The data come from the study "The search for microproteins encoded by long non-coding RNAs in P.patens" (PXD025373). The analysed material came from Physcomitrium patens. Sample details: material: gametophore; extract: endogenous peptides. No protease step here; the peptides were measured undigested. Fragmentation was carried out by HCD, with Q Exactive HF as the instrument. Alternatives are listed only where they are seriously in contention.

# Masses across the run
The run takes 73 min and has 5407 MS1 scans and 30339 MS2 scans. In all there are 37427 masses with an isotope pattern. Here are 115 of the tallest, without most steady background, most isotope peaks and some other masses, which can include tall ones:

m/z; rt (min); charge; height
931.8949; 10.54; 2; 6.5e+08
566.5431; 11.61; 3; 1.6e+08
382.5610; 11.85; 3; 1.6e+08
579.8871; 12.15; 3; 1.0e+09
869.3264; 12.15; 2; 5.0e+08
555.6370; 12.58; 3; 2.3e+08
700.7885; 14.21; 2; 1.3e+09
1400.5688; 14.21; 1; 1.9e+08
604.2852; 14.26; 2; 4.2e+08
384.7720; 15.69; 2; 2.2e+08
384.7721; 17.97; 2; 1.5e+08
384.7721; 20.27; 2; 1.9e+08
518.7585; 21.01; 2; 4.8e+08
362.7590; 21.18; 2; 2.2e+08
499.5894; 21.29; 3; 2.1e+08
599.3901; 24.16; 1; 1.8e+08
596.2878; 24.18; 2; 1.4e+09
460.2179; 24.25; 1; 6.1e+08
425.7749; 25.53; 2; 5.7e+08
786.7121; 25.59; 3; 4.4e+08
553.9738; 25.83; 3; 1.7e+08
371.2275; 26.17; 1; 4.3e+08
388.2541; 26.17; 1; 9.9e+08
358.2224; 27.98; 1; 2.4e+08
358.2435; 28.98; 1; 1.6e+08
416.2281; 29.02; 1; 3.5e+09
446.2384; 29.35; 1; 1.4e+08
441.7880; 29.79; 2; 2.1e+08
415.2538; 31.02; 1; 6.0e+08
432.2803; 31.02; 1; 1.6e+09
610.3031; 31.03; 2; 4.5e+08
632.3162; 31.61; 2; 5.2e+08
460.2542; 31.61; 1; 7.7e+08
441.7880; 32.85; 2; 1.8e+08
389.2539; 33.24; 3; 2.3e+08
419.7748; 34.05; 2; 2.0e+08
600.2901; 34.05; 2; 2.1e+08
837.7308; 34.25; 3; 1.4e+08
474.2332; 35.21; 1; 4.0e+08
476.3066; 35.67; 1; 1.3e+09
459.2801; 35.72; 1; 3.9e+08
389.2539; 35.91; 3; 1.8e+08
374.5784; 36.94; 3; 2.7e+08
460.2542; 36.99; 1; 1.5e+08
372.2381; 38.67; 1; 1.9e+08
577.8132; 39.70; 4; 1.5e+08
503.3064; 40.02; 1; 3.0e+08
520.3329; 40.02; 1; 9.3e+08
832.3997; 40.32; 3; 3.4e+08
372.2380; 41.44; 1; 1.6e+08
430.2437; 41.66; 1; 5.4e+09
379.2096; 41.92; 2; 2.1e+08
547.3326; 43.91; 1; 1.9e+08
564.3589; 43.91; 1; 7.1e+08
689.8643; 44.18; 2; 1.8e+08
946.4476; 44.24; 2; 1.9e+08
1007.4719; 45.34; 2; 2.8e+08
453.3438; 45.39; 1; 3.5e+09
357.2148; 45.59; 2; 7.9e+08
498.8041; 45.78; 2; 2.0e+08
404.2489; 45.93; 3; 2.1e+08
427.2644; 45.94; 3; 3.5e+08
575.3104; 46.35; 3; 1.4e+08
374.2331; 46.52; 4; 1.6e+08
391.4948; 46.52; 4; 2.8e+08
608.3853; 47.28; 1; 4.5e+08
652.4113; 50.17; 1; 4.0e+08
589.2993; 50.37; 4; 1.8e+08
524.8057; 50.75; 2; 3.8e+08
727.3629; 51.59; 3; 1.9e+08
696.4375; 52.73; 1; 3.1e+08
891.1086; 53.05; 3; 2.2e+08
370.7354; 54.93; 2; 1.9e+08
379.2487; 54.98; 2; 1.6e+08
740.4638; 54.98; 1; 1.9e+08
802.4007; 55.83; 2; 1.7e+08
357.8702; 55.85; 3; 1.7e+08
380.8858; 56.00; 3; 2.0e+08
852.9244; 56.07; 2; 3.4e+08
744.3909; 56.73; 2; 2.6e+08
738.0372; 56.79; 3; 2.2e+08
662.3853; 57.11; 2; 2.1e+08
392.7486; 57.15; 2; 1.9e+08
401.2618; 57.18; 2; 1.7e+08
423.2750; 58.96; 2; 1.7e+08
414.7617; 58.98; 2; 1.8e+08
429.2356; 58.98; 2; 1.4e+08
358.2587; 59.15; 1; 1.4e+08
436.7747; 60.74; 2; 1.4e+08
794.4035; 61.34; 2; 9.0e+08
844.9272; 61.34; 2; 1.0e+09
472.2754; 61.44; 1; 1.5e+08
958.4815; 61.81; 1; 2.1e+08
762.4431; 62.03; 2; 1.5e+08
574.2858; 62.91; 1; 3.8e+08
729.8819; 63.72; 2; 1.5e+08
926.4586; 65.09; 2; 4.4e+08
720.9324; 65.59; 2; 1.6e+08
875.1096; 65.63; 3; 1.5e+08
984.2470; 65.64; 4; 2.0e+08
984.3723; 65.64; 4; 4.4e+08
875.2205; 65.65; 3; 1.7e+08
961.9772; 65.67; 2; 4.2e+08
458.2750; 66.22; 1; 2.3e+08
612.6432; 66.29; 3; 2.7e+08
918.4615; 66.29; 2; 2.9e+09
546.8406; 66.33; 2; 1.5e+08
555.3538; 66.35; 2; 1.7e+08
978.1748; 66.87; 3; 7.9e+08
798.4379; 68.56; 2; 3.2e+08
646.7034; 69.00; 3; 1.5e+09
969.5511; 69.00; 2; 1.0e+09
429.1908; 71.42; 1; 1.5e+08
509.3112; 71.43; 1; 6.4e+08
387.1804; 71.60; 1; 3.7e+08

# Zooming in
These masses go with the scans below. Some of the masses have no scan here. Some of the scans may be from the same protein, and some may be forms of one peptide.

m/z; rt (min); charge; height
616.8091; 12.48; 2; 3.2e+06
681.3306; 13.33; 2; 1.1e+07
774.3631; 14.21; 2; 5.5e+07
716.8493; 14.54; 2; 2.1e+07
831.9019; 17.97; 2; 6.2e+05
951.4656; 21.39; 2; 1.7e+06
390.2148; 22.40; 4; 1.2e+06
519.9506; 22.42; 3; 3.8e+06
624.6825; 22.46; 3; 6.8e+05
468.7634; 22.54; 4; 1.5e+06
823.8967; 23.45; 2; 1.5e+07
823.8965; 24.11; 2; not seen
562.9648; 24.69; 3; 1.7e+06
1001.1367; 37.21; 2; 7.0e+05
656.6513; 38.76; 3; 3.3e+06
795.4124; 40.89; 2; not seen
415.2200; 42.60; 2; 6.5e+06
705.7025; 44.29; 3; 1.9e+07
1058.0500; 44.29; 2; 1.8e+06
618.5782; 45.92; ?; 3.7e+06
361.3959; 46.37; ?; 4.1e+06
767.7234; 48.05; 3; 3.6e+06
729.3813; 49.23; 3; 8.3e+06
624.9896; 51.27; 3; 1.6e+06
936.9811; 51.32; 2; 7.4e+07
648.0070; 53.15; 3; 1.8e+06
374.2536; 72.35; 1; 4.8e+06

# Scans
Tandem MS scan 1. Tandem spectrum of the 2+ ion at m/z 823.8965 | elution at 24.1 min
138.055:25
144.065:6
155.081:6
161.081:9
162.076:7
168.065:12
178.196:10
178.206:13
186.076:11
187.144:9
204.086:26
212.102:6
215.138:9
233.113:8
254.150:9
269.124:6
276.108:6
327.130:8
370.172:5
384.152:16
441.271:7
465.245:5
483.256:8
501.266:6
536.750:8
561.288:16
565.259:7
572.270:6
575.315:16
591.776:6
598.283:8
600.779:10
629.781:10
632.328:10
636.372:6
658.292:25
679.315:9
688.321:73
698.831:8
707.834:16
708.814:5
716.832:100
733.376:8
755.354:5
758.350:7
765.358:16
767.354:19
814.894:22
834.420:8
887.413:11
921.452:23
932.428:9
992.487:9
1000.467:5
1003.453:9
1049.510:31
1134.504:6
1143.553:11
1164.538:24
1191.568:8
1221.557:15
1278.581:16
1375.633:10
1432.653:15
Annotated peaks: 155.081 internal-GP | 187.144 a2 | 212.102 internal-GPG | 215.138 b2 | 233.113 y2 | 254.150 b3-H2O | 269.124 internal-GPGG | 327.130 internal-PGGD | 384.152 internal-PGGDG | 465.245 b6-H2O | 483.256 b6 | 561.288 y5 | 598.283 b7 | 632.328 y6 | 679.315 y15-H2O(2+) | 688.321 y15(2+) | 716.832 y16(2+) | 733.376 y7 | 758.350 y17-H2O(2+) | 765.358 b17(2+) | 767.354 y17(2+) | 814.894 precursor-H2O(2+) | 834.420 y8 | 921.452 y9 | 992.487 y10 | 1049.510 y11 | 1164.538 y12 | 1221.557 y13 | 1278.581 y14 | 1375.633 y15 | 1432.653 y16
Top candidate: LTGPGGDGASTTAKEADV
Confidence: 99%
From: Uncharacterized protein (LOC112272658, A0A2K1IX92)

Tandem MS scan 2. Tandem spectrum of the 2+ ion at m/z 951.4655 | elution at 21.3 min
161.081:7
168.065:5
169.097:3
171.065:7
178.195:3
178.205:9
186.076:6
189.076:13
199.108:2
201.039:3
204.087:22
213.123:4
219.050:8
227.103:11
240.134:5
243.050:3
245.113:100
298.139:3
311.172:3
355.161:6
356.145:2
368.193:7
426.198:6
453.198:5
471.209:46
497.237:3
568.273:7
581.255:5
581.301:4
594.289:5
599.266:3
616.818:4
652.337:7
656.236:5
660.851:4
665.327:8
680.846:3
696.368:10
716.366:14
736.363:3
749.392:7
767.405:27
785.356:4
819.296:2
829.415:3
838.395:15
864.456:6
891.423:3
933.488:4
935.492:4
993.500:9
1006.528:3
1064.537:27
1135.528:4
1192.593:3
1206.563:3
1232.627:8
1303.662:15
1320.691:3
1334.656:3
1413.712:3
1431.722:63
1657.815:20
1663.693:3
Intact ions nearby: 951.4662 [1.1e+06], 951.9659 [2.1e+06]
Annotated peaks: 169.097 b2 | 227.103 y2-H2O | 240.134 b3 | 245.113 y2 | 298.139 internal-APE | 311.172 b4 | 355.161 internal-QPE | 356.145 y3-H2O | 368.193 internal-PAAQ | 426.198 b5 | 453.198 y4-H2O | 471.209 y4 | 497.237 b6 | 568.273 b7 | 581.255 y5-H2O | 581.301 b13(2+) | 594.289 internal-PAAQPE | 599.266 y5 | 616.818 b14(2+) | 652.337 b15(2+) | 696.368 b8 | 716.366 b16(2+) | 749.392 b9-H2O | 767.405 b9 | 829.415 b18(2+) | 838.395 y8 | 864.456 b10 | 891.423 y9-H2O | 993.500 b11 | 1064.537 b12 | 1135.528 y11 | 1206.563 y12 | 1232.627 b14 | 1303.662 b15 | 1334.656 y13 | 1413.712 b16-H2O | 1431.722 b16 | 1657.815 b18
Top candidate: APAADAAKAPEAPAAQPEPE
Confidence: 99%
From: Clathrin light chain (LOC112284605, A0A2K1KB66)

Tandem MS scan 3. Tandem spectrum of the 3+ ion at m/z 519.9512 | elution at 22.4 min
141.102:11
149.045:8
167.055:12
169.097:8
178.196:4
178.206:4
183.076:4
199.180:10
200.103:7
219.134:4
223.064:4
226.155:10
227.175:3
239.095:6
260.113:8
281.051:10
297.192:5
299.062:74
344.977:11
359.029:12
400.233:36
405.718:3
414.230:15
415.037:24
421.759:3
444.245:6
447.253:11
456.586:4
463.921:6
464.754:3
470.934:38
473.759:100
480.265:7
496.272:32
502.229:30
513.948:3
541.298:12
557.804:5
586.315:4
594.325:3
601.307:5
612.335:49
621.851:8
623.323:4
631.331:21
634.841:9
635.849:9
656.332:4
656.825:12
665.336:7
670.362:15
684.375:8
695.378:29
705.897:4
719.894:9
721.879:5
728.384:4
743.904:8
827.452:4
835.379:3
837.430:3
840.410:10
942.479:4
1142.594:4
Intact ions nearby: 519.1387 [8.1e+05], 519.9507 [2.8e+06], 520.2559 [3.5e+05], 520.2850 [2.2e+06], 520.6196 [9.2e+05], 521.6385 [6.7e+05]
Annotated peaks: 141.102 a2 | 169.097 b2 | 219.134 y2 | 297.192 b3 | 444.245 internal-KSID | 463.921 y12(3+) | 464.754 y8-H2O(2+) | 473.759 y8(2+) | 496.272 y13(3+) | 502.229 internal-SIDW | 513.948 precursor-H2O(3+) | 541.298 internal-PKSID | 586.315 y6-H2O | 594.325 b6-H2O | 612.335 b6 | 631.331 y11(2+) | 634.841 b11(2+) | 670.362 b12(2+) | 695.378 y12(2+) | 719.894 b13(2+) | 743.904 y13(2+)
Top candidate: APKSIDWREKGAVT
Confidence: 99%
From: Granulins domain-containing protein (LOC112296134, A9TQW9)

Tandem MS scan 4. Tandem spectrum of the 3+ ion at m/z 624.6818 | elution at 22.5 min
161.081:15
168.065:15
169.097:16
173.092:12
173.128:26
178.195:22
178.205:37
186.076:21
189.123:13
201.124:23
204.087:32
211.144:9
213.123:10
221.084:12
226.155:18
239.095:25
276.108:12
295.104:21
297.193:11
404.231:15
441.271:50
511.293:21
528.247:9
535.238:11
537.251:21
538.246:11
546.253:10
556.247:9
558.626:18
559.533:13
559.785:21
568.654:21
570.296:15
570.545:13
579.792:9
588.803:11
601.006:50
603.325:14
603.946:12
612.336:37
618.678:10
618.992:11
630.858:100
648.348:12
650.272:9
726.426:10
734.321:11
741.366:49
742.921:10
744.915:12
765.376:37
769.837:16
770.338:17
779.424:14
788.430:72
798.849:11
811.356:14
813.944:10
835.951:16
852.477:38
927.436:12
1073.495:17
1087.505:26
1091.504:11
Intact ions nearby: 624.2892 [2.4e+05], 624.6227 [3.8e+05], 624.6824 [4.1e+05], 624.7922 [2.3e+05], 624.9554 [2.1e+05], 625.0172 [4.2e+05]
Against scan 3, this peptide measures about 314.19 Da heavier. The peaks in common include that scan's b2, b3 and b6. Shifted by that mass, divided by the ion's charge: that scan's y8(2+) to 630.858 (y11(2+) here), y11(2+) to 788.430 (y14(2+) here), y12(2+) to 852.477 (y15(2+) here), y12(3+) to 568.654 (y15(3+) here), y13(3+) to 601.006 (y16(3+) here).
Annotated peaks: 169.097 b2 | 297.193 b3 | 568.654 y15(3+) | 601.006 y16(3+) | 612.336 b6 | 618.678 precursor-H2O(3+) | 630.858 y11(2+) | 744.915 y13(2+) | 779.424 y14-H2O(2+) | 788.430 y14(2+) | 852.477 y15(2+)
Top candidate: APKSIDWREKGAVTSVK
Confidence: 90%
From: Granulins domain-containing protein (LOC112296134, A9TQW9)

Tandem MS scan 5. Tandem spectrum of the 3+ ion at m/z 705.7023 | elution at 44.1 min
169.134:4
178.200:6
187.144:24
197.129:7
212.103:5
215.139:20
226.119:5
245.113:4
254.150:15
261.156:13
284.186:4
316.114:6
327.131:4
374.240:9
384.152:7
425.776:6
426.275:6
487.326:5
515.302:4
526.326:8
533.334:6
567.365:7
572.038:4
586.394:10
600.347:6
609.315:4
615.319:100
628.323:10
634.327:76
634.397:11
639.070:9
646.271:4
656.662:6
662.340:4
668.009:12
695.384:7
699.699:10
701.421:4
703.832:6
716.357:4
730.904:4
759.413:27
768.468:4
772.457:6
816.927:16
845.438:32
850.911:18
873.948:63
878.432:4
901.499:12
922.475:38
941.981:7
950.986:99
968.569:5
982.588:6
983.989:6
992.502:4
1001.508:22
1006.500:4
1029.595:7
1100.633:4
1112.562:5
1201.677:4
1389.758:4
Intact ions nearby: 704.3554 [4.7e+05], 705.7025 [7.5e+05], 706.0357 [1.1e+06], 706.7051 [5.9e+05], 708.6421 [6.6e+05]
Compared with scan 1, the neutral mass is about 468.31 Da heavier. Shared peaks include that scan's b2. Moved by the same mass: that scan's y2 to 701.421 (y6 here), y5 to 1029.595 (y9 here), y6 to 1100.633 (y10 here), y7 to 1201.677 (y11 here), y9 to 1389.758 (y13 here).
Annotated peaks: 187.144 a2 | 197.129 b2-H2O | 212.103 internal-GPG | 215.139 b2 | 254.150 b3-H2O | 261.156 y2 | 316.114 internal-EAD | 327.131 internal-PGGD | 374.240 y3 | 384.152 internal-PGGDG | 487.326 y4 | 515.302 y9(2+) | 586.394 y5 | 615.319 y19(3+) | 634.327 y20(3+) | 668.009 y21(3+) | 695.384 y13(2+) | 699.699 precursor-H2O(3+) | 701.421 y6 | 730.904 y14(2+) | 759.413 y15(2+) | 772.457 y7 | 816.927 y16(2+) | 845.438 y17(2+) | 873.948 y18(2+) | 901.499 y8 | 922.475 y19(2+) | 941.981 y20-H2O(2+) | 950.986 y20(2+) | 992.502 y21-H2O(2+) | 1001.508 y21(2+) | 1029.595 y9 | 1100.633 y10 | 1201.677 y11 | 1389.758 y13
Top candidate: LTGPGGDGASTTAKEADVLLNK
Confidence: 99%
From: Uncharacterized protein (LOC112272658, A0A2K1IX92)

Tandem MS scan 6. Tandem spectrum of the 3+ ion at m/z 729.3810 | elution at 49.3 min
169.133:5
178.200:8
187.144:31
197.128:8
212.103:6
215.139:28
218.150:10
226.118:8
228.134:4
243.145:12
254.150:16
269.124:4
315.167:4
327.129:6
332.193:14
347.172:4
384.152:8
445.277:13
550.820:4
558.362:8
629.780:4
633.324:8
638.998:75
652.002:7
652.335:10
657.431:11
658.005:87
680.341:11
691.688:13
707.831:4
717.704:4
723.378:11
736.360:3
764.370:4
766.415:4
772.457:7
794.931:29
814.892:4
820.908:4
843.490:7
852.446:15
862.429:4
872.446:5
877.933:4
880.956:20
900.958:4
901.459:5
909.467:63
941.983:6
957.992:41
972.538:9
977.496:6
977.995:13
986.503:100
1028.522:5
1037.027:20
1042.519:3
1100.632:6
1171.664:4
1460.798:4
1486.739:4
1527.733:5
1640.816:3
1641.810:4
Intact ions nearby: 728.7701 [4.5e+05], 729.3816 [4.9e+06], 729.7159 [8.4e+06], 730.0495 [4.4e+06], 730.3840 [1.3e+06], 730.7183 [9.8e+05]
Relative to scan 5, this peptide measures about 71.04 Da heavier. Shared peaks include scan 5's b2. Shifted by that mass: that scan's y2 to 332.193 (y3 here), y3 to 445.277 (y4 here), y4 to 558.362 (y5 here), y5 to 657.431 (y6 here), y6 to 772.457 (y7 here).
Annotated peaks: 187.144 a2 | 197.128 b2-H2O | 212.103 internal-GPG | 215.139 b2 | 218.150 y2 | 228.134 internal-LN | 243.145 internal-NK | 254.150 b3-H2O | 269.124 internal-GPGG | 315.167 y3-NH3 | 327.129 internal-PGGD | 332.193 y3 | 384.152 internal-PGGDG | 445.277 y4 | 550.820 y10(2+) | 558.362 y5 | 638.998 y20(3+) | 657.431 y6 | 658.005 y21(3+) | 691.688 y22(3+) | 723.378 precursor-H2O(3+) | 766.415 y15(2+) | 772.457 y7 | 794.931 y16(2+) | 814.892 b18(2+) | 843.490 y8 | 852.446 y17(2+) | 862.429 b19-H2O(2+) | 872.446 y18-NH3(2+) | 880.956 y18(2+) | 900.958 y19-NH3(2+) | 901.459 y19-NH3(2+) iso1 | 909.467 y19(2+) | 957.992 y20(2+) | 972.538 y9 | 977.496 y21-H2O(2+) | 977.995 y21-NH3(2+) | 986.503 y21(2+) | 1028.522 y22-NH3(2+) | 1037.027 y22(2+) | 1100.632 y10 | 1171.664 y11 | 1460.798 y14
Top candidate: LTGPGGDGASTTAKEADVLLNKA
Confidence: 99%
From: Uncharacterized protein (LOC112272658, A0A2K1IX92)

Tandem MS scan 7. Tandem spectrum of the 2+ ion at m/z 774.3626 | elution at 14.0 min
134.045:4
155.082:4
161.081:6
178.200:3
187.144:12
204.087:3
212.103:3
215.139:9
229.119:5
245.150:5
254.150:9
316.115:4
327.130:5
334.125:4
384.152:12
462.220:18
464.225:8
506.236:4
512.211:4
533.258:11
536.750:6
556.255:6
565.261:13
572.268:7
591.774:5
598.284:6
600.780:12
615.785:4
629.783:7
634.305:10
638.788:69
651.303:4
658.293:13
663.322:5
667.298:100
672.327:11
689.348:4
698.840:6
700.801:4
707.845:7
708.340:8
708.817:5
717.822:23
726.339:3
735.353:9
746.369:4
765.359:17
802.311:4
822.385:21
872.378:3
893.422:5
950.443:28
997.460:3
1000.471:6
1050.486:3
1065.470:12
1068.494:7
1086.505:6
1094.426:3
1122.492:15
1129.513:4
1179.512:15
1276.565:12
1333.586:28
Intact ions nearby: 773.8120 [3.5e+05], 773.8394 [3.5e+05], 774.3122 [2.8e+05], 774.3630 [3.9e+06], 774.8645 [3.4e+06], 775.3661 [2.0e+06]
Compared with scan 1, the neutral mass is about 99.07 Da lighter. Recurring here: scan 1's b2 and b7. Shifted by that mass: that scan's y2 to 134.045 (y1 here), y5 to 462.220 (y4 here), y6 to 533.258 (y5 here), y7 to 634.305 (y6 here), y8 to 735.353 (y7 here).
Annotated peaks: 134.045 y1 | 155.082 internal-GP | 187.144 a2 | 212.103 internal-GPG | 215.139 b2 | 254.150 b3-H2O | 316.115 y3-H2O | 327.130 internal-PGGD | 334.125 y3 | 384.152 internal-PGGDG | 462.220 y4 | 533.258 y5 | 598.284 b7 | 629.783 y14-H2O(2+) | 634.305 y6 | 638.788 y14(2+) | 658.293 y15-H2O(2+) | 663.322 b15-H2O(2+) | 667.298 y15(2+) | 672.327 b15(2+) | 698.840 b16-H2O(2+) | 707.845 b16(2+) | 708.817 y16-H2O(2+) | 717.822 y16(2+) | 726.339 b9 | 735.353 y7 | 765.359 precursor-H2O(2+) | 822.385 y8 | 893.422 y9 | 950.443 y10 | 997.460 b12-H2O | 1065.470 y11 | 1068.494 b13-H2O | 1086.505 b13 | 1122.492 y12 | 1179.512 y13 | 1276.565 y14 | 1333.586 y15
Top candidate: LTGPGGDGASTTAKEAD
Confidence: 99%
From: Uncharacterized protein (LOC112272658, A0A2K1IX92)

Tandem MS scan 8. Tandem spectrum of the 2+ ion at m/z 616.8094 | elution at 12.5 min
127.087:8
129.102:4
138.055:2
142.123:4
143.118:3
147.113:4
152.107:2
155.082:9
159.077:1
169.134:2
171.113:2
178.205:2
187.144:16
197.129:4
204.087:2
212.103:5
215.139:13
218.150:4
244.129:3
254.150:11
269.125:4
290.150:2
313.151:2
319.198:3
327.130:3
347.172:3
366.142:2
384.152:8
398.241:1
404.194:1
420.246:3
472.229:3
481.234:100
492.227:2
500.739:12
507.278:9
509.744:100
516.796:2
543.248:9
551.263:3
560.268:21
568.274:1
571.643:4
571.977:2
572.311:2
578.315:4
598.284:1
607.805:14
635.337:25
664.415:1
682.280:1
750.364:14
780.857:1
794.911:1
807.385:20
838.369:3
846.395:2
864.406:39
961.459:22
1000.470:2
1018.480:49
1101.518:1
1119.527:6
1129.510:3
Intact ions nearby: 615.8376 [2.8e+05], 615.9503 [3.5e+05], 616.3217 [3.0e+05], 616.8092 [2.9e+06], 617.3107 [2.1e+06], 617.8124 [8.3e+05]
Relative to scan 7, this peptide measures about 315.11 Da lighter. Shared peaks include scan 7's b2 and b7. Shifted by that mass: scan 7's y4 to 147.113 (y1 here), y5 to 218.150 (y2 here), y6 to 319.198 (y3 here), y7 to 420.246 (y4 here), y8 to 507.278 (y5 here).
Annotated peaks: 127.087 internal-GP-CO | 129.102 y1-H2O | 147.113 y1 | 155.082 internal-GP | 159.077 internal-TG | 187.144 a2 | 197.129 b2-H2O | 212.103 internal-GPG | 215.139 b2 | 218.150 y2 | 254.150 b3-H2O | 269.125 internal-GPGG | 313.151 internal-TGPG | 319.198 y3 | 327.130 internal-PGGD | 384.152 internal-PGGDG | 404.194 y9(2+) | 420.246 y4 | 472.229 y11-H2O(2+) | 481.234 y11(2+) | 500.739 y12-H2O(2+) | 507.278 y5 | 509.744 y12(2+) | 551.263 y13-H2O(2+) | 560.268 y13(2+) | 578.315 y6 | 598.284 b7 | 607.805 precursor-H2O(2+) | 635.337 y7 | 750.364 y8 | 807.385 y9 | 846.395 y10-H2O | 864.406 y10 | 961.459 y11 | 1000.470 y12-H2O | 1018.480 y12 | 1101.518 y13-H2O | 1119.527 y13
Top candidate: LTGPGGDGASTTAK
Confidence: 99%
From: Uncharacterized protein (LOC112272658, A0A2K1IX92)

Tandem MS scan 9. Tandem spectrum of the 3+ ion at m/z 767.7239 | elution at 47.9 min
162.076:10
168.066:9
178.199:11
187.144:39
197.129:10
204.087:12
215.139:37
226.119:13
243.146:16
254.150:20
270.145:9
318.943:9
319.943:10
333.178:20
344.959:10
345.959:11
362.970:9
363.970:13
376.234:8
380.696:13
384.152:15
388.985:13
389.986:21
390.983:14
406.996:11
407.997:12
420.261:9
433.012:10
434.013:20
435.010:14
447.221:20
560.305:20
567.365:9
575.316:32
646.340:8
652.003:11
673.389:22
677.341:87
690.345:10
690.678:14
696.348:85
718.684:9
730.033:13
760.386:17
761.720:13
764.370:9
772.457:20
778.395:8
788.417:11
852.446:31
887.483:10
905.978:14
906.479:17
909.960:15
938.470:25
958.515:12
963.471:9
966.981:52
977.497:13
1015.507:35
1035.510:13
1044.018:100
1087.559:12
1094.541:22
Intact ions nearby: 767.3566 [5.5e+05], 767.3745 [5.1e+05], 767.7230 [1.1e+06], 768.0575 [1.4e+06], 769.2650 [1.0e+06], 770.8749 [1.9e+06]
Against scan 6, this peptide measures about 115.03 Da heavier. Shared peaks include scan 6's b2. Shifted by that mass: scan 6's y2 to 333.178 (y3 here), y3 to 447.221 (y4 here), y4 to 560.305 (y5 here), y5 to 673.389 (y6 here), y6 to 772.457 (y7 here).
Annotated peaks: 187.144 a2 | 197.129 b2-H2O | 215.139 b2 | 243.146 internal-NK | 254.150 b3-H2O | 333.178 y3 | 384.152 internal-PGGDG | 447.221 y4 | 560.305 y5 | 673.389 y6 | 677.341 y21(3+) | 696.348 y22(3+) | 730.033 y23(3+) | 761.720 precursor-H2O(3+) | 772.457 y7 | 788.417 y15(2+) | 852.446 y17(2+) | 887.483 y8 | 909.960 y18(2+) | 938.470 y19(2+) | 958.515 y9 | 966.981 y20(2+) | 1015.507 y21(2+) | 1035.510 y22-NH3(2+) | 1044.018 y22(2+) | 1087.559 y10 | 1094.541 y23(2+)
Top candidate: LTGPGGDGASTTAKEADVLLNKAD
Confidence: 99%
From: Uncharacterized protein (LOC112272658, A0A2K1IX92)

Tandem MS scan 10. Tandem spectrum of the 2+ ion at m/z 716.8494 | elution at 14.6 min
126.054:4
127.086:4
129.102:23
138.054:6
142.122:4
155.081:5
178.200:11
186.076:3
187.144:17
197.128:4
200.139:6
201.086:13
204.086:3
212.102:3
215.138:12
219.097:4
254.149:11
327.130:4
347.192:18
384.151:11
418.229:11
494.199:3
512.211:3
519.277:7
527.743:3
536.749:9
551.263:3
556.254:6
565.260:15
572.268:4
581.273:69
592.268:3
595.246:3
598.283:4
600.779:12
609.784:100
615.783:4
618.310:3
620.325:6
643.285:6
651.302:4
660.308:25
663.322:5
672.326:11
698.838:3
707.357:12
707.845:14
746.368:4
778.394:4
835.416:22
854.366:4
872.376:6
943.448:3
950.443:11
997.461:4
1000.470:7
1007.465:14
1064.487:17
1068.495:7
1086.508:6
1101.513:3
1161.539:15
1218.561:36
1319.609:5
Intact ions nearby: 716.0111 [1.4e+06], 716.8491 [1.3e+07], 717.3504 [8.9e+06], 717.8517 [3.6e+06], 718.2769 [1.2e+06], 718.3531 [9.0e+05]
Against scan 7, the neutral mass is about 115.03 Da lighter. Shared peaks include scan 7's b2, b7, b13 and b15(2+). Shifted by that mass: scan 7's y3 to 219.097 (y2 here), y4 to 347.192 (y3 here), y5 to 418.229 (y4 here), y6 to 519.277 (y5 here), y7 to 620.325 (y6 here).
Annotated peaks: 127.086 internal-GP-CO | 155.081 internal-GP | 187.144 a2 | 197.128 b2-H2O | 200.139 internal-AK | 201.086 y2-H2O | 212.102 internal-GPG | 215.138 b2 | 219.097 y2 | 254.149 b3-H2O | 327.130 internal-PGGD | 347.192 y3 | 384.151 internal-PGGDG | 418.229 y4 | 519.277 y5 | 572.268 y13-H2O(2+) | 581.273 y13(2+) | 598.283 b7 | 600.779 y14-H2O(2+) | 609.784 y14(2+) | 620.325 y6 | 651.302 y15-H2O(2+) | 660.308 y15(2+) | 663.322 b15-H2O(2+) | 672.326 b15(2+) | 707.357 y7 | 707.845 precursor-H2O(2+) | 778.394 y8 | 835.416 y9 | 950.443 y10 | 997.461 b12-H2O | 1007.465 y11 | 1064.487 y12 | 1068.495 b13-H2O | 1086.508 b13 | 1161.539 y13 | 1218.561 y14 | 1319.609 y15
Top candidate: LTGPGGDGASTTAKEA
Confidence: 99%
From: Uncharacterized protein (LOC112272658, A0A2K1IX92)

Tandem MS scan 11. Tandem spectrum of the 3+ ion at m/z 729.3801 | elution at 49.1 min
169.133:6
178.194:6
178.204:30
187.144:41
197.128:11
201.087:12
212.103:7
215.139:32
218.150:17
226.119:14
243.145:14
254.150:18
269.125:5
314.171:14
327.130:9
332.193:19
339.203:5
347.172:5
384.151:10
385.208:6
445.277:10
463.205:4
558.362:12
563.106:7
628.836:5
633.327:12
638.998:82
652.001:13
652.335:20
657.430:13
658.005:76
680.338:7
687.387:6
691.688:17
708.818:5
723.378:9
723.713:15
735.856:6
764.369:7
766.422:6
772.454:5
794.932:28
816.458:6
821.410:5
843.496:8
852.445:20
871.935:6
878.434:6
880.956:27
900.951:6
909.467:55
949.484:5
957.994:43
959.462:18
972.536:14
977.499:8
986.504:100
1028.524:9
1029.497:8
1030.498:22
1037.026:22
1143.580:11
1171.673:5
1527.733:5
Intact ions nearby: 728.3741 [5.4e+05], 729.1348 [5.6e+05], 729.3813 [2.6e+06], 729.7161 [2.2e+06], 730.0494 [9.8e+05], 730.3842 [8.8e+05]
Same precursor as scan 6 and at about the same time. The peaks in common include scan 6's y18(2+), y19(2+), y20(2+), y20(3+), y21(2+), y21(3+), y22(2+) and y22(3+).
Annotated peaks: 187.144 a2 | 197.128 b2-H2O | 201.087 internal-EA | 212.103 internal-GPG | 215.139 b2 | 218.150 y2 | 243.145 internal-NK | 254.150 b3-H2O | 269.125 internal-GPGG | 327.130 internal-PGGD | 332.193 y3 | 384.151 internal-PGGDG | 445.277 y4 | 558.362 y5 | 638.998 y20(3+) | 657.430 y6 | 658.005 y21(3+) | 687.387 y13(2+) | 691.688 y22(3+) | 723.378 precursor-H2O(3+) | 723.713 precursor-NH3(3+) | 766.422 y15(2+) | 772.454 y7 | 794.932 y16(2+) | 843.496 y8 | 852.445 y17(2+) | 880.956 y18(2+) | 900.951 y19-NH3(2+) | 909.467 y19(2+) | 949.484 y20-NH3(2+) | 957.994 y20(2+) | 972.536 y9 | 977.499 y21-H2O(2+) | 986.504 y21(2+) | 1037.026 y22(2+) | 1171.673 y11
Top candidate: LTGPGGDGASTTAKEADVLLNKA
Confidence: 99%
From: Uncharacterized protein (LOC112272658, A0A2K1IX92)

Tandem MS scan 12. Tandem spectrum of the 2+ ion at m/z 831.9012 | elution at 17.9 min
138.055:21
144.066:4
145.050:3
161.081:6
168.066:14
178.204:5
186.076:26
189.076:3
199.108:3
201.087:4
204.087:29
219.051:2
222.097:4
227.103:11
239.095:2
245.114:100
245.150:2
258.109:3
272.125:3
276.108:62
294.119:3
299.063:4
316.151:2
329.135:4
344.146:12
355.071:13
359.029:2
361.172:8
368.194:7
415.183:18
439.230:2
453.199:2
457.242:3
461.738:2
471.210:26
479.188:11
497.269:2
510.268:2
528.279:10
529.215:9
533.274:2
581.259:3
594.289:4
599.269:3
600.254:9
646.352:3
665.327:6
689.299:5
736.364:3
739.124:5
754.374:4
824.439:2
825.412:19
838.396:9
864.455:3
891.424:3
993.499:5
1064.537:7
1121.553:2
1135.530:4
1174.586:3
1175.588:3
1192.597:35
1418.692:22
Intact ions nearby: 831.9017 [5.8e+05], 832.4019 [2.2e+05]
Against scan 2, the neutral mass is about 239.13 Da lighter. Recurring here: scan 2's y2, y4, y5, y8 and y11. Moved by the same mass: that scan's b6 to 258.109 (b3 here), b8 to 457.242 (b5 here), b9 to 528.279 (b6 here), b11 to 754.374 (b8 here), b12 to 825.412 (b9 here).
Annotated peaks: 201.087 internal-EA | 227.103 y2-H2O | 245.114 y2 | 258.109 b3 | 368.194 internal-PAAQ | 439.230 b5-H2O | 453.199 y4-H2O | 457.242 b5 | 461.738 b10(2+) | 471.210 y4 | 510.268 b6-H2O | 528.279 b6 | 581.259 y5-H2O | 594.289 internal-PAAQPE | 599.269 y5 | 736.364 b8-H2O | 754.374 b8 | 825.412 b9 | 838.396 y8 | 891.424 y9-H2O | 993.499 b11 | 1064.537 b12 | 1135.530 y11 | 1174.586 b13-H2O | 1175.588 b13-H2O iso1 | 1192.597 b13 | 1418.692 b15
Top candidate: ADAAKAPEAPAAQPEPE
Confidence: 99%
From: Clathrin light chain (LOC112284605, A0A2K1KB66)

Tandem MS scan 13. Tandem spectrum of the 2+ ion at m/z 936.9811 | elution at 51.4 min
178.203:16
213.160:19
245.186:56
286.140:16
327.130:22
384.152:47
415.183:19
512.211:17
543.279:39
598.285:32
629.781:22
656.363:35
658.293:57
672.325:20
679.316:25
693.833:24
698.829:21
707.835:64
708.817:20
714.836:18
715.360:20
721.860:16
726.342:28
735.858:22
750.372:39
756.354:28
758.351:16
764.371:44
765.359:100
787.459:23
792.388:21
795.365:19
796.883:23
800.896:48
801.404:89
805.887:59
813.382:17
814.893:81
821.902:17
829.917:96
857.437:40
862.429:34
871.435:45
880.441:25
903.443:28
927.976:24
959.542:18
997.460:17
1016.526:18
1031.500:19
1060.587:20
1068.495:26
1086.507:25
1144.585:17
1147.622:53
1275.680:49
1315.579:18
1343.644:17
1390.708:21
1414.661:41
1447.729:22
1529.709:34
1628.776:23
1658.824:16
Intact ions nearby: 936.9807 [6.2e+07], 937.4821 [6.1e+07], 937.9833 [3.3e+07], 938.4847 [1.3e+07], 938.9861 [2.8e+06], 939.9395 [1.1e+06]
Relative to scan 1, this peptide measures about 226.17 Da heavier. Recurring here: that scan's b7 and b17(2+). Moved by the same mass: that scan's y5 to 787.459 (y7 here), y7 to 959.542 (y9 here), y8 to 1060.587 (y10 here), y9 to 1147.622 (y11 here), y11 to 1275.680 (y13 here).
Annotated peaks: 213.160 internal-VL | 245.186 y2 | 286.140 internal-ADV | 327.130 internal-PGGD | 384.152 internal-PGGDG | 415.183 internal-EADV | 598.285 b7 | 672.325 b15(2+) | 715.360 y15-H2O(2+) | 726.342 b9 | 756.354 b17-H2O(2+) | 765.359 b17(2+) | 787.459 y7 | 795.365 b10-H2O | 801.404 y17(2+) | 805.887 b18-H2O(2+) | 813.382 b10 | 814.893 b18(2+) | 829.917 y18(2+) | 862.429 b19-H2O(2+) | 871.435 b19(2+) | 880.441 y19(2+) | 927.976 precursor-H2O(2+) | 959.542 y9 | 997.460 b12-H2O | 1060.587 y10 | 1068.495 b13-H2O | 1086.507 b13 | 1147.622 y11 | 1275.680 y13 | 1343.644 b15 | 1390.708 y14 | 1447.729 y15 | 1529.709 b17 | 1628.776 b18 | 1658.824 y18
Top candidate: LTGPGGDGASTTAKEADVLL
Confidence: 99%
From: Uncharacterized protein (LOC112272658, A0A2K1IX92)

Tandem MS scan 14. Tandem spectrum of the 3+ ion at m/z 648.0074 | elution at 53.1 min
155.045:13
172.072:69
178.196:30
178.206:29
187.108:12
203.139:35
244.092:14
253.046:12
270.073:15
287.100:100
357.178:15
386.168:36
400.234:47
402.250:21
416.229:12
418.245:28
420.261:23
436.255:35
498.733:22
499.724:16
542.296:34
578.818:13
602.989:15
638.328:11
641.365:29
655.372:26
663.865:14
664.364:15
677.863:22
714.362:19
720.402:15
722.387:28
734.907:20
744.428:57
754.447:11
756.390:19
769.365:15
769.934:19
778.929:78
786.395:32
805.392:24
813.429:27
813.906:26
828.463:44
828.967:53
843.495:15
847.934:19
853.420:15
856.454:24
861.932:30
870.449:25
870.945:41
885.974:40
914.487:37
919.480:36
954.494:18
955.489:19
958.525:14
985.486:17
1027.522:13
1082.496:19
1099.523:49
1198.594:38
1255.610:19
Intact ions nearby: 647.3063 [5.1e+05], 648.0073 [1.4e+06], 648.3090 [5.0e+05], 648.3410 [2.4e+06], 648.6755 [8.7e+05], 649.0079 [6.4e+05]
Annotated peaks: 155.045 b2-NH3 | 172.072 b2 | 203.139 y2 | 244.092 internal-DQ | 270.073 b3-NH3 | 287.100 b3 | 357.178 internal-DQL | 386.168 b4 | 578.818 y11(2+) | 638.328 b6-NH3 | 722.387 y13(2+) | 744.428 y7 | 769.365 b7-NH3 | 778.929 y14(2+) | 786.395 b7 | 805.392 b15-NH3(2+) | 813.906 b15(2+) | 828.463 y15(2+) | 828.967 y15(2+) iso1 | 843.495 y8 | 861.932 b16-NH3(2+) | 870.449 b16(2+) | 870.945 b16(2+) iso1 | 885.974 y16(2+) | 914.487 y17(2+) | 958.525 y9 | 1082.496 b10-NH3 | 1099.523 b10 | 1198.594 b11 | 1255.610 b12
Top candidate: NGDVIRMPTDVGKDQLLA
Confidence: 99%
From: Granulins domain-containing protein (LOC112296134, A9TQW9)

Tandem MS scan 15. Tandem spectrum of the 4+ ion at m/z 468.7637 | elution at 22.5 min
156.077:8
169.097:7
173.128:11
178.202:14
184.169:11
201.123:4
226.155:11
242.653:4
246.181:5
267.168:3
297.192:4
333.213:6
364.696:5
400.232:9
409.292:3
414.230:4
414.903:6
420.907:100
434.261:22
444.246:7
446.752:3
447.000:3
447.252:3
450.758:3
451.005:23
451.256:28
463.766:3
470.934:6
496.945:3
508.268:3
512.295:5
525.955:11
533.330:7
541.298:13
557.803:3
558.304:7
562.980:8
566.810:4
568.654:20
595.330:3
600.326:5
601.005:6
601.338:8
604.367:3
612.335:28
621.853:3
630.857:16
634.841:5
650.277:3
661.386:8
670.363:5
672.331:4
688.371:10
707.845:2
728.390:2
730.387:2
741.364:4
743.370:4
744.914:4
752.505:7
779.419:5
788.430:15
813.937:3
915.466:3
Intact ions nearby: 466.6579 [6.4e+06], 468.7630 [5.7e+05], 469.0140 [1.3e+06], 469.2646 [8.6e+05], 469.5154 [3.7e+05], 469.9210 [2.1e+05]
The same neutral mass as scan 4, in a different charge state and at about the same time. Shared peaks include scan 4's b2, b3, b6, y11(2+), y13(2+), y14(2+), y15(3+) and y16(3+).
Annotated peaks: 169.097 b2 | 173.128 internal-SI-CO | 201.123 internal-SI | 226.155 internal-PK | 246.181 y2 | 267.168 y5(2+) | 297.192 b3 | 333.213 y3 | 420.907 y11(3+) | 434.261 y4 | 444.246 internal-KSID | 450.758 y9-H2O(2+) | 451.005 y16(4+) | 451.256 y9-NH3(2+) | 496.945 y13(3+) | 525.955 y14(3+) | 533.330 y5 | 541.298 internal-PKSID | 568.654 y15(3+) | 600.326 internal-WREK | 601.005 y16(3+) | 601.338 y16(3+) iso1 | 604.367 y6 | 612.335 b6 | 621.853 y11-H2O(2+) | 630.857 y11(2+) | 634.841 b11(2+) | 661.386 y7 | 670.363 b12(2+) | 688.371 y12(2+) | 744.914 y13(2+) | 779.419 y14-H2O(2+) | 788.430 y14(2+) | 813.937 b15(2+)
Top candidate: APKSIDWREKGAVTSVK
Confidence: 99%
From: Granulins domain-containing protein (LOC112296134, A9TQW9)

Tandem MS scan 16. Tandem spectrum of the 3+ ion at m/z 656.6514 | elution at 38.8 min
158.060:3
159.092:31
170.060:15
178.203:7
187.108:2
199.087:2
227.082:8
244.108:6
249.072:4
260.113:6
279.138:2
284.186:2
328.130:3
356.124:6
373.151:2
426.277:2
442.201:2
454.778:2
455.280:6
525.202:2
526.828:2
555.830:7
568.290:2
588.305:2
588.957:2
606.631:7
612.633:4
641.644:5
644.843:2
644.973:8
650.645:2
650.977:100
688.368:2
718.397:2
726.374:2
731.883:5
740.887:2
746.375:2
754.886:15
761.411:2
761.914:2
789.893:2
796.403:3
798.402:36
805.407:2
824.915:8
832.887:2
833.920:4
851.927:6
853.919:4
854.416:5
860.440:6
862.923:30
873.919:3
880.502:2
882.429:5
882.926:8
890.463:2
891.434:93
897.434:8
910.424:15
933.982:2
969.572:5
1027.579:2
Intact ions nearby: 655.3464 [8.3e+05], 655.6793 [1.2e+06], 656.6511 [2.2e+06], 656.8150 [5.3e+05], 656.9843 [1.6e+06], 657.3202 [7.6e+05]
Annotated peaks: 159.092 imm(W) | 244.108 b2 | 249.072 y2 | 373.151 b3 | 588.305 y9(2+) | 644.843 y10(2+) | 650.645 precursor-H2O(3+) | 650.977 precursor-NH3(3+) | 726.374 y11(2+) | 746.375 y12-NH3(2+) | 754.886 y12(2+) | 789.893 y13-NH3(2+) | 798.402 y13(2+) | 851.927 b14-NH3(2+) | 853.919 y14-H2O(2+) | 854.416 y14-NH3(2+) | 860.440 b14(2+) | 862.923 y14(2+) | 882.429 y15-H2O(2+) | 882.926 y15-NH3(2+) | 891.434 y15(2+)
Top candidate: WGESGYLRMQRNLKDD
Confidence: 99%
From: Granulins domain-containing protein (LOC112296134, A9TQW9)

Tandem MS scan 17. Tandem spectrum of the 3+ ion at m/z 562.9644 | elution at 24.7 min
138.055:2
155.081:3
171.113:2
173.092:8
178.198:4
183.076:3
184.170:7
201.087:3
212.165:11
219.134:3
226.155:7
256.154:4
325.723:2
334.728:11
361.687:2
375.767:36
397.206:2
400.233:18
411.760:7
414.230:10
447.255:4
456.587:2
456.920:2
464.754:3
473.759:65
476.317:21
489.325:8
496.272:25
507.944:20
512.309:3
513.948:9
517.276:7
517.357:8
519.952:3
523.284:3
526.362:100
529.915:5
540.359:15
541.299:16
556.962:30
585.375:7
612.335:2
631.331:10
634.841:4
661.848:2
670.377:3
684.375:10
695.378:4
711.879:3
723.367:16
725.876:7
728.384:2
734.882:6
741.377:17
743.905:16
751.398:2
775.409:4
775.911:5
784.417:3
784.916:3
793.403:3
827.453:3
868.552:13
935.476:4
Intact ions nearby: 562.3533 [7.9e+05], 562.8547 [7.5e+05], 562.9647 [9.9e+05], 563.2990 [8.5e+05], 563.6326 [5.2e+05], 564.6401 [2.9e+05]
Against scan 3, the neutral mass is about 129.04 Da heavier. Shared peaks include scan 3's y2, y8(2+), y11(2+), y12(2+), y13(2+) and y13(3+). Moved by the same mass, divided by the ion's charge: scan 3's b6 to 741.377 (b7 here), b12(2+) to 734.882 (b13(2+) here), b13(2+) to 784.417 (b14(2+) here).
Annotated peaks: 173.092 a2 | 183.076 b2-H2O | 201.087 b2 | 219.134 y2 | 464.754 y8-H2O(2+) | 473.759 y8(2+) | 496.272 y13(3+) | 519.952 y14(3+) | 541.299 internal-PKSID | 556.962 precursor-H2O(3+) | 631.331 y11(2+) | 661.848 b11-H2O(2+) | 695.378 y12(2+) | 723.367 b7-H2O | 725.876 b13-H2O(2+) | 734.882 b13(2+) | 741.377 b7 | 743.905 y13(2+) | 775.409 b14-H2O(2+) | 775.911 b14-H2O(2+) iso1 | 784.417 b14(2+) | 784.916 b14(2+) iso1
Top candidate: EAPKSIDWREKGAVT
Confidence: 90%
From: Granulins domain-containing protein (LOC112296134, A9TQW9)

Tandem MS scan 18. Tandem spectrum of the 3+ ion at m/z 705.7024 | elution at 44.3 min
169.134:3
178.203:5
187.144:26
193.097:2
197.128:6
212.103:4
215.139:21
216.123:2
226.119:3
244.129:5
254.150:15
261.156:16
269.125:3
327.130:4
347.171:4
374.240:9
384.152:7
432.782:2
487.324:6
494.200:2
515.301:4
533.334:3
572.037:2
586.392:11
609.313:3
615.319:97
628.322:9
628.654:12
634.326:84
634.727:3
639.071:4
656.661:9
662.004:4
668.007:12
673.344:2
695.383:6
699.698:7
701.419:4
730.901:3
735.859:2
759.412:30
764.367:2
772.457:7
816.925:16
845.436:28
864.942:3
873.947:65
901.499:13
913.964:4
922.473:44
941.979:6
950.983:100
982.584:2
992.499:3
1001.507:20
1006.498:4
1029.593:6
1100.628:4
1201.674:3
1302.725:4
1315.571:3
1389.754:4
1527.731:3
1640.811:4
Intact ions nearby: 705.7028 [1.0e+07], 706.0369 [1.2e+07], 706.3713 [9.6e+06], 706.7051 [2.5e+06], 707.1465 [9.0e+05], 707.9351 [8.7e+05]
The same precursor as scan 5 and at about the same time. Shared peaks include scan 5's y17(2+), y18(2+), y19(2+), y19(3+), y20(2+), y20(3+), y21(2+) and y21(3+).
Annotated peaks: 187.144 a2 | 197.128 b2-H2O | 212.103 internal-GPG | 215.139 b2 | 244.129 y2-NH3 | 254.150 b3-H2O | 261.156 y2 | 269.125 internal-GPGG | 327.130 internal-PGGD | 374.240 y3 | 384.152 internal-PGGDG | 487.324 y4 | 515.301 y9(2+) | 586.392 y5 | 615.319 y19(3+) | 634.326 y20(3+) | 668.007 y21(3+) | 695.383 y13(2+) | 699.698 precursor-H2O(3+) | 701.419 y6 | 730.901 y14(2+) | 759.412 y15(2+) | 772.457 y7 | 816.925 y16(2+) | 845.436 y17(2+) | 864.942 y18-H2O(2+) | 873.947 y18(2+) | 901.499 y8 | 913.964 y19-NH3(2+) | 922.473 y19(2+) | 941.979 y20-H2O(2+) | 950.983 y20(2+) | 992.499 y21-H2O(2+) | 1001.507 y21(2+) | 1029.593 y9 | 1100.628 y10 | 1201.674 y11 | 1302.725 y12 | 1389.754 y13
Top candidate: LTGPGGDGASTTAKEADVLLNK
Confidence: 99%
From: Uncharacterized protein (LOC112272658, A0A2K1IX92)

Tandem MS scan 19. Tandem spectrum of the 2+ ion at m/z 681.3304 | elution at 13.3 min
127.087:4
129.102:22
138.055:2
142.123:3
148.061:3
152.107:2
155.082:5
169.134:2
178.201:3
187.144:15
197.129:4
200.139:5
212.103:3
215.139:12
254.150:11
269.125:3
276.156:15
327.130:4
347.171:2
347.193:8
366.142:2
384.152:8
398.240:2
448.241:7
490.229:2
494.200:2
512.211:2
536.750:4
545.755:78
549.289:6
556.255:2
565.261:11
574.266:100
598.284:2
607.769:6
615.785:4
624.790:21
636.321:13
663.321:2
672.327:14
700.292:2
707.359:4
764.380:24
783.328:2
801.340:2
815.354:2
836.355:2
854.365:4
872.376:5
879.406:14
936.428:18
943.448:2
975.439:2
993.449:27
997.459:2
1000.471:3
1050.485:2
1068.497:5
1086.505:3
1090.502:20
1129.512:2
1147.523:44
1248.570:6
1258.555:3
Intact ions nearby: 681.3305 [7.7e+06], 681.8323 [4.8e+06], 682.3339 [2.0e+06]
Against scan 10, the neutral mass is about 71.04 Da lighter. Shared peaks include that scan's b2, b7 and b13. Moved by the same mass: scan 10's y2 to 148.061 (y1 here), y3 to 276.156 (y2 here), y4 to 347.193 (y3 here), y5 to 448.241 (y4 here), y6 to 549.289 (y5 here).
Annotated peaks: 127.087 internal-GP-CO | 148.061 y1 | 155.082 internal-GP | 187.144 a2 | 197.129 b2-H2O | 200.139 internal-AK | 212.103 internal-GPG | 215.139 b2 | 254.150 b3-H2O | 269.125 internal-GPGG | 276.156 y2 | 327.130 internal-PGGD | 347.193 y3 | 384.152 internal-PGGDG | 448.241 y4 | 536.750 y12-H2O(2+) | 545.755 y12(2+) | 549.289 y5 | 565.261 y13-H2O(2+) | 574.266 y13(2+) | 598.284 b7 | 615.785 y14-H2O(2+) | 624.790 y14(2+) | 636.321 y6 | 672.327 precursor-H2O(2+) | 707.359 y7 | 764.380 y8 | 879.406 y9 | 936.428 y10 | 975.439 y11-H2O | 993.449 y11 | 997.459 b12-H2O | 1068.497 b13-H2O | 1086.505 b13 | 1090.502 y12 | 1129.512 y13-H2O | 1147.523 y13 | 1248.570 y14
Top candidate: LTGPGGDGASTTAKE
Confidence: 99%
From: Uncharacterized protein (LOC112272658, A0A2K1IX92)

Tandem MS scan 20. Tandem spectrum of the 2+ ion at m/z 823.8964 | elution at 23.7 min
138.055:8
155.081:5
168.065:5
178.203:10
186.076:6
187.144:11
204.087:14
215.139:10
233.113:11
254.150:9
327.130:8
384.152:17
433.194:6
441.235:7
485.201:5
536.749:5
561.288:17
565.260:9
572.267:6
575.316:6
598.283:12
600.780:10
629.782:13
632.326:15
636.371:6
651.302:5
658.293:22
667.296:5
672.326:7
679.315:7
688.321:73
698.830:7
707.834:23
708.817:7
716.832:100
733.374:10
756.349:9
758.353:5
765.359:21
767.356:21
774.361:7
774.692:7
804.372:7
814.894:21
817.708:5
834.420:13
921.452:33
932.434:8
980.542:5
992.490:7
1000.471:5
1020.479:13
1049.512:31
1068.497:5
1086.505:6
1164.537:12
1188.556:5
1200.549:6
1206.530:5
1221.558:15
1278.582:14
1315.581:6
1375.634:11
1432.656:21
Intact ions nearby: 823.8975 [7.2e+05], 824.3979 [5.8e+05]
The same precursor as scan 1 and at about the same time. Shared peaks include that scan's y12, y13, y14, y15, y15(2+), y16, y16(2+) and y17(2+).
Annotated peaks: 155.081 internal-GP | 187.144 a2 | 215.139 b2 | 233.113 y2 | 254.150 b3-H2O | 327.130 internal-PGGD | 384.152 internal-PGGDG | 433.194 y4 | 561.288 y5 | 598.283 b7 | 632.326 y6 | 672.326 b15(2+) | 679.315 y15-H2O(2+) | 688.321 y15(2+) | 716.832 y16(2+) | 733.374 y7 | 756.349 b17-H2O(2+) | 758.353 y17-H2O(2+) | 765.359 b17(2+) | 767.356 y17(2+) | 814.894 precursor-H2O(2+) | 834.420 y8 | 921.452 y9 | 992.490 y10 | 1049.512 y11 | 1068.497 b13-H2O | 1086.505 b13 | 1164.537 y12 | 1221.558 y13 | 1278.582 y14 | 1375.634 y15 | 1432.656 y16
Top candidate: LTGPGGDGASTTAKEADV
Confidence: 99%
From: Uncharacterized protein (LOC112272658, A0A2K1IX92)

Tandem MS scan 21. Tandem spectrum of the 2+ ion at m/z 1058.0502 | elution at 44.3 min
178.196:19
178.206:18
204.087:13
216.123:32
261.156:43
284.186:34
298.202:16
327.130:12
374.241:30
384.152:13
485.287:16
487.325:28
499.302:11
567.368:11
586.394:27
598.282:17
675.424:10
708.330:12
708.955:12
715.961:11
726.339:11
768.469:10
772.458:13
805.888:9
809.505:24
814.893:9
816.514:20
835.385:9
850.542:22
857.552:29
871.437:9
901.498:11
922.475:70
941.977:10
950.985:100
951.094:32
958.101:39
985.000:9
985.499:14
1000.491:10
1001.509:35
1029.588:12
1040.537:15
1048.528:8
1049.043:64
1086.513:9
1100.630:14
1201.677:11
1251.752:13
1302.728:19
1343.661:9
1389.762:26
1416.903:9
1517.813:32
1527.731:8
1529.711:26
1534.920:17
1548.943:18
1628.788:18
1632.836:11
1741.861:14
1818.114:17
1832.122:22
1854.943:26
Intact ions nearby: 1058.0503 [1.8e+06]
Same neutral mass as scan 18, in a different charge state and at about the same time. The peaks in common include scan 18's y9, y10, y11, y12, y13, y19(2+), y20(2+) and y21(2+).
Annotated peaks: 261.156 y2 | 327.130 internal-PGGD | 374.241 y3 | 384.152 internal-PGGDG | 487.325 y4 | 586.394 y5 | 598.282 b7 | 708.330 b9-H2O | 726.339 b9 | 772.458 y7 | 805.888 b18-H2O(2+) | 814.893 b18(2+) | 871.437 b19(2+) | 901.498 y8 | 922.475 y19(2+) | 941.977 y20-H2O(2+) | 950.985 y20(2+) | 985.000 b21(2+) | 985.499 b21(2+) iso1 | 1001.509 y21(2+) | 1029.588 y9 | 1049.043 precursor-H2O(2+) | 1086.513 b13 | 1100.630 y10 | 1201.677 y11 | 1302.728 y12 | 1343.661 b15 | 1389.762 y13 | 1517.813 y15 | 1529.711 b17 | 1628.788 b18 | 1632.836 y16 | 1741.861 b19 | 1854.943 b20
Top candidate: LTGPGGDGASTTAKEADVLLNK
Confidence: 99%
From: Uncharacterized protein (LOC112272658, A0A2K1IX92)

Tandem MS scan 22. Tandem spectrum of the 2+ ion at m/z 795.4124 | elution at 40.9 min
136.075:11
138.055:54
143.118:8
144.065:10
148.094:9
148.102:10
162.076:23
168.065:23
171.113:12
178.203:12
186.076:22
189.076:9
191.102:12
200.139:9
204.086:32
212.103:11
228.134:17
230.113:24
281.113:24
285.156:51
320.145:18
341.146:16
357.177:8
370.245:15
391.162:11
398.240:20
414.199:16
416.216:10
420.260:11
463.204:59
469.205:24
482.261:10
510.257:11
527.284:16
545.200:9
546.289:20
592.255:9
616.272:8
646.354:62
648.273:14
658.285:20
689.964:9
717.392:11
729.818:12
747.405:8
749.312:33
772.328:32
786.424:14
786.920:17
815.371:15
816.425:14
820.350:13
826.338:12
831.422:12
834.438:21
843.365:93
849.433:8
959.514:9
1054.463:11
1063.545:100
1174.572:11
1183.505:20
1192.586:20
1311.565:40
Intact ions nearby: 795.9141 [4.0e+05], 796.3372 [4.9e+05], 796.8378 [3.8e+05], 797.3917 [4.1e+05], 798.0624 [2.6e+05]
Annotated peaks: 136.075 imm(Y) | 143.118 a2 | 171.113 b2 | 212.103 y2-H2O | 230.113 y2 | 285.156 b3 | 357.177 internal-NIE | 370.245 a4 | 398.240 b4 | 510.257 b5-NH3 | 527.284 b5 | 546.289 y5 | 646.354 internal-PSYAVK | 1063.545 y10 | 1174.572 y11-H2O | 1192.586 y11
Top candidate: GINIEPSYAVKTSPN
Confidence: 90%
From: Granulins domain-containing protein (LOC112296134, A9TQW9)
Another precursor seems to contribute: HEDYLNAPNEQFD, charge 2, m/z 796.34; its peaks: 281.113 y2 | 545.200 b4 | 658.285 b5 | 749.312 y6 | 772.328 b6 | 820.350 y7 | 843.365 b7 | 1054.463 b9 | 1183.505 b10 | 1311.565 b11

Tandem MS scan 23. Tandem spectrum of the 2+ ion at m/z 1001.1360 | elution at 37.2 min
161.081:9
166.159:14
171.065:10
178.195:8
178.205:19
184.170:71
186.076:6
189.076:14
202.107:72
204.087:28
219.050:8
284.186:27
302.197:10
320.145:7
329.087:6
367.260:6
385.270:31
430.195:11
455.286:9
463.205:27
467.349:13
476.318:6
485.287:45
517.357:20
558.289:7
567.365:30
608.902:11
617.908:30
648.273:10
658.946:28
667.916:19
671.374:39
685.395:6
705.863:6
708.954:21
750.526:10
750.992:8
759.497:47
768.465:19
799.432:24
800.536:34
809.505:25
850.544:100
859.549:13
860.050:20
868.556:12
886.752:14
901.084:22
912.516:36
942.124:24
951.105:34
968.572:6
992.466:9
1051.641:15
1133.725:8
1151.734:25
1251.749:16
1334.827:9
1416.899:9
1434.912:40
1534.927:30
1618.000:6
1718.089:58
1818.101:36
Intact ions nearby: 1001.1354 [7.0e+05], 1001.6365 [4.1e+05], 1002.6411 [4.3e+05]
Annotated peaks: nothing assigned
Top candidate: unknown

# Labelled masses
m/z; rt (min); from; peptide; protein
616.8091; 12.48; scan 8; LTGPGGDGASTTAK; Uncharacterized protein (A0A2K1IX92)
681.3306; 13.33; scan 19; LTGPGGDGASTTAKE; Uncharacterized protein (A0A2K1IX92)
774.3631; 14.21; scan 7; LTGPGGDGASTTAKEAD; Uncharacterized protein (A0A2K1IX92)
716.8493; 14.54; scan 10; LTGPGGDGASTTAKEA; Uncharacterized protein (A0A2K1IX92)
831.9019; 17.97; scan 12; ADAAKAPEAPAAQPEPE; Clathrin light chain (A0A2K1KB66)
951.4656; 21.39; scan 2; APAADAAKAPEAPAAQPEPE; Clathrin light chain (A0A2K1KB66)
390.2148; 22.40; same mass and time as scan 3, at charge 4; APKSIDWREKGAVT; Granulins domain-containing protein (A9TQW9)
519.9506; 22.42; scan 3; APKSIDWREKGAVT; Granulins domain-containing protein (A9TQW9)
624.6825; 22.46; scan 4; APKSIDWREKGAVTSVK; Granulins domain-containing protein (A9TQW9)
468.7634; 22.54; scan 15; APKSIDWREKGAVTSVK; Granulins domain-containing protein (A9TQW9)
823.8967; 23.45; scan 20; LTGPGGDGASTTAKEADV; Uncharacterized protein (A0A2K1IX92)
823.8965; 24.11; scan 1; LTGPGGDGASTTAKEADV; Uncharacterized protein (A0A2K1IX92)
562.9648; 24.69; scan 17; EAPKSIDWREKGAVT; Granulins domain-containing protein (A9TQW9)
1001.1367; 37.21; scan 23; unknown; -
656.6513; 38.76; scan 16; WGESGYLRMQRNLKDD; Granulins domain-containing protein (A9TQW9)
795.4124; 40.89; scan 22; GINIEPSYAVKTSPN; Granulins domain-containing protein (A9TQW9)
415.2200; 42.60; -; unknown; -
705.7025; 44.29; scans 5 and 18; LTGPGGDGASTTAKEADVLLNK; Uncharacterized protein (A0A2K1IX92)
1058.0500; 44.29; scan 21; LTGPGGDGASTTAKEADVLLNK; Uncharacterized protein (A0A2K1IX92)
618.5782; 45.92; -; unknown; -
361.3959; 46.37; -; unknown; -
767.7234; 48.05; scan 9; LTGPGGDGASTTAKEADVLLNKAD; Uncharacterized protein (A0A2K1IX92)
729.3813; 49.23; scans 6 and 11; LTGPGGDGASTTAKEADVLLNKA; Uncharacterized protein (A0A2K1IX92)
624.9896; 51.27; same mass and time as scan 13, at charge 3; LTGPGGDGASTTAKEADVLL; Uncharacterized protein (A0A2K1IX92)
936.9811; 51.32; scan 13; LTGPGGDGASTTAKEADVLL; Uncharacterized protein (A0A2K1IX92)
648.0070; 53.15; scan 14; NGDVIRMPTDVGKDQLLA; Granulins domain-containing protein (A9TQW9)
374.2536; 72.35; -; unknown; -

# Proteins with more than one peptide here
- Scans 1, 5, 6, 7, 8, 9, 10, 11, 13, 18, 19, 20 and 21: 9 peptides of Uncharacterized protein (LOC112272658, A0A2K1IX92). These scans cover residues 93-116 of its 278 residues.
- Scans 2 and 12: 2 peptides of Clathrin light chain (LOC112284605, A0A2K1KB66). These scans cover residues 335-354 of its 359 residues.
- Scans 3, 4, 14, 15, 16, 17 and 22: 6 peptides of Granulins domain-containing protein (LOC112296134, A9TQW9). These scans cover residues 25-42, 132-149, 319-334 and 341-355 of its 457 residues.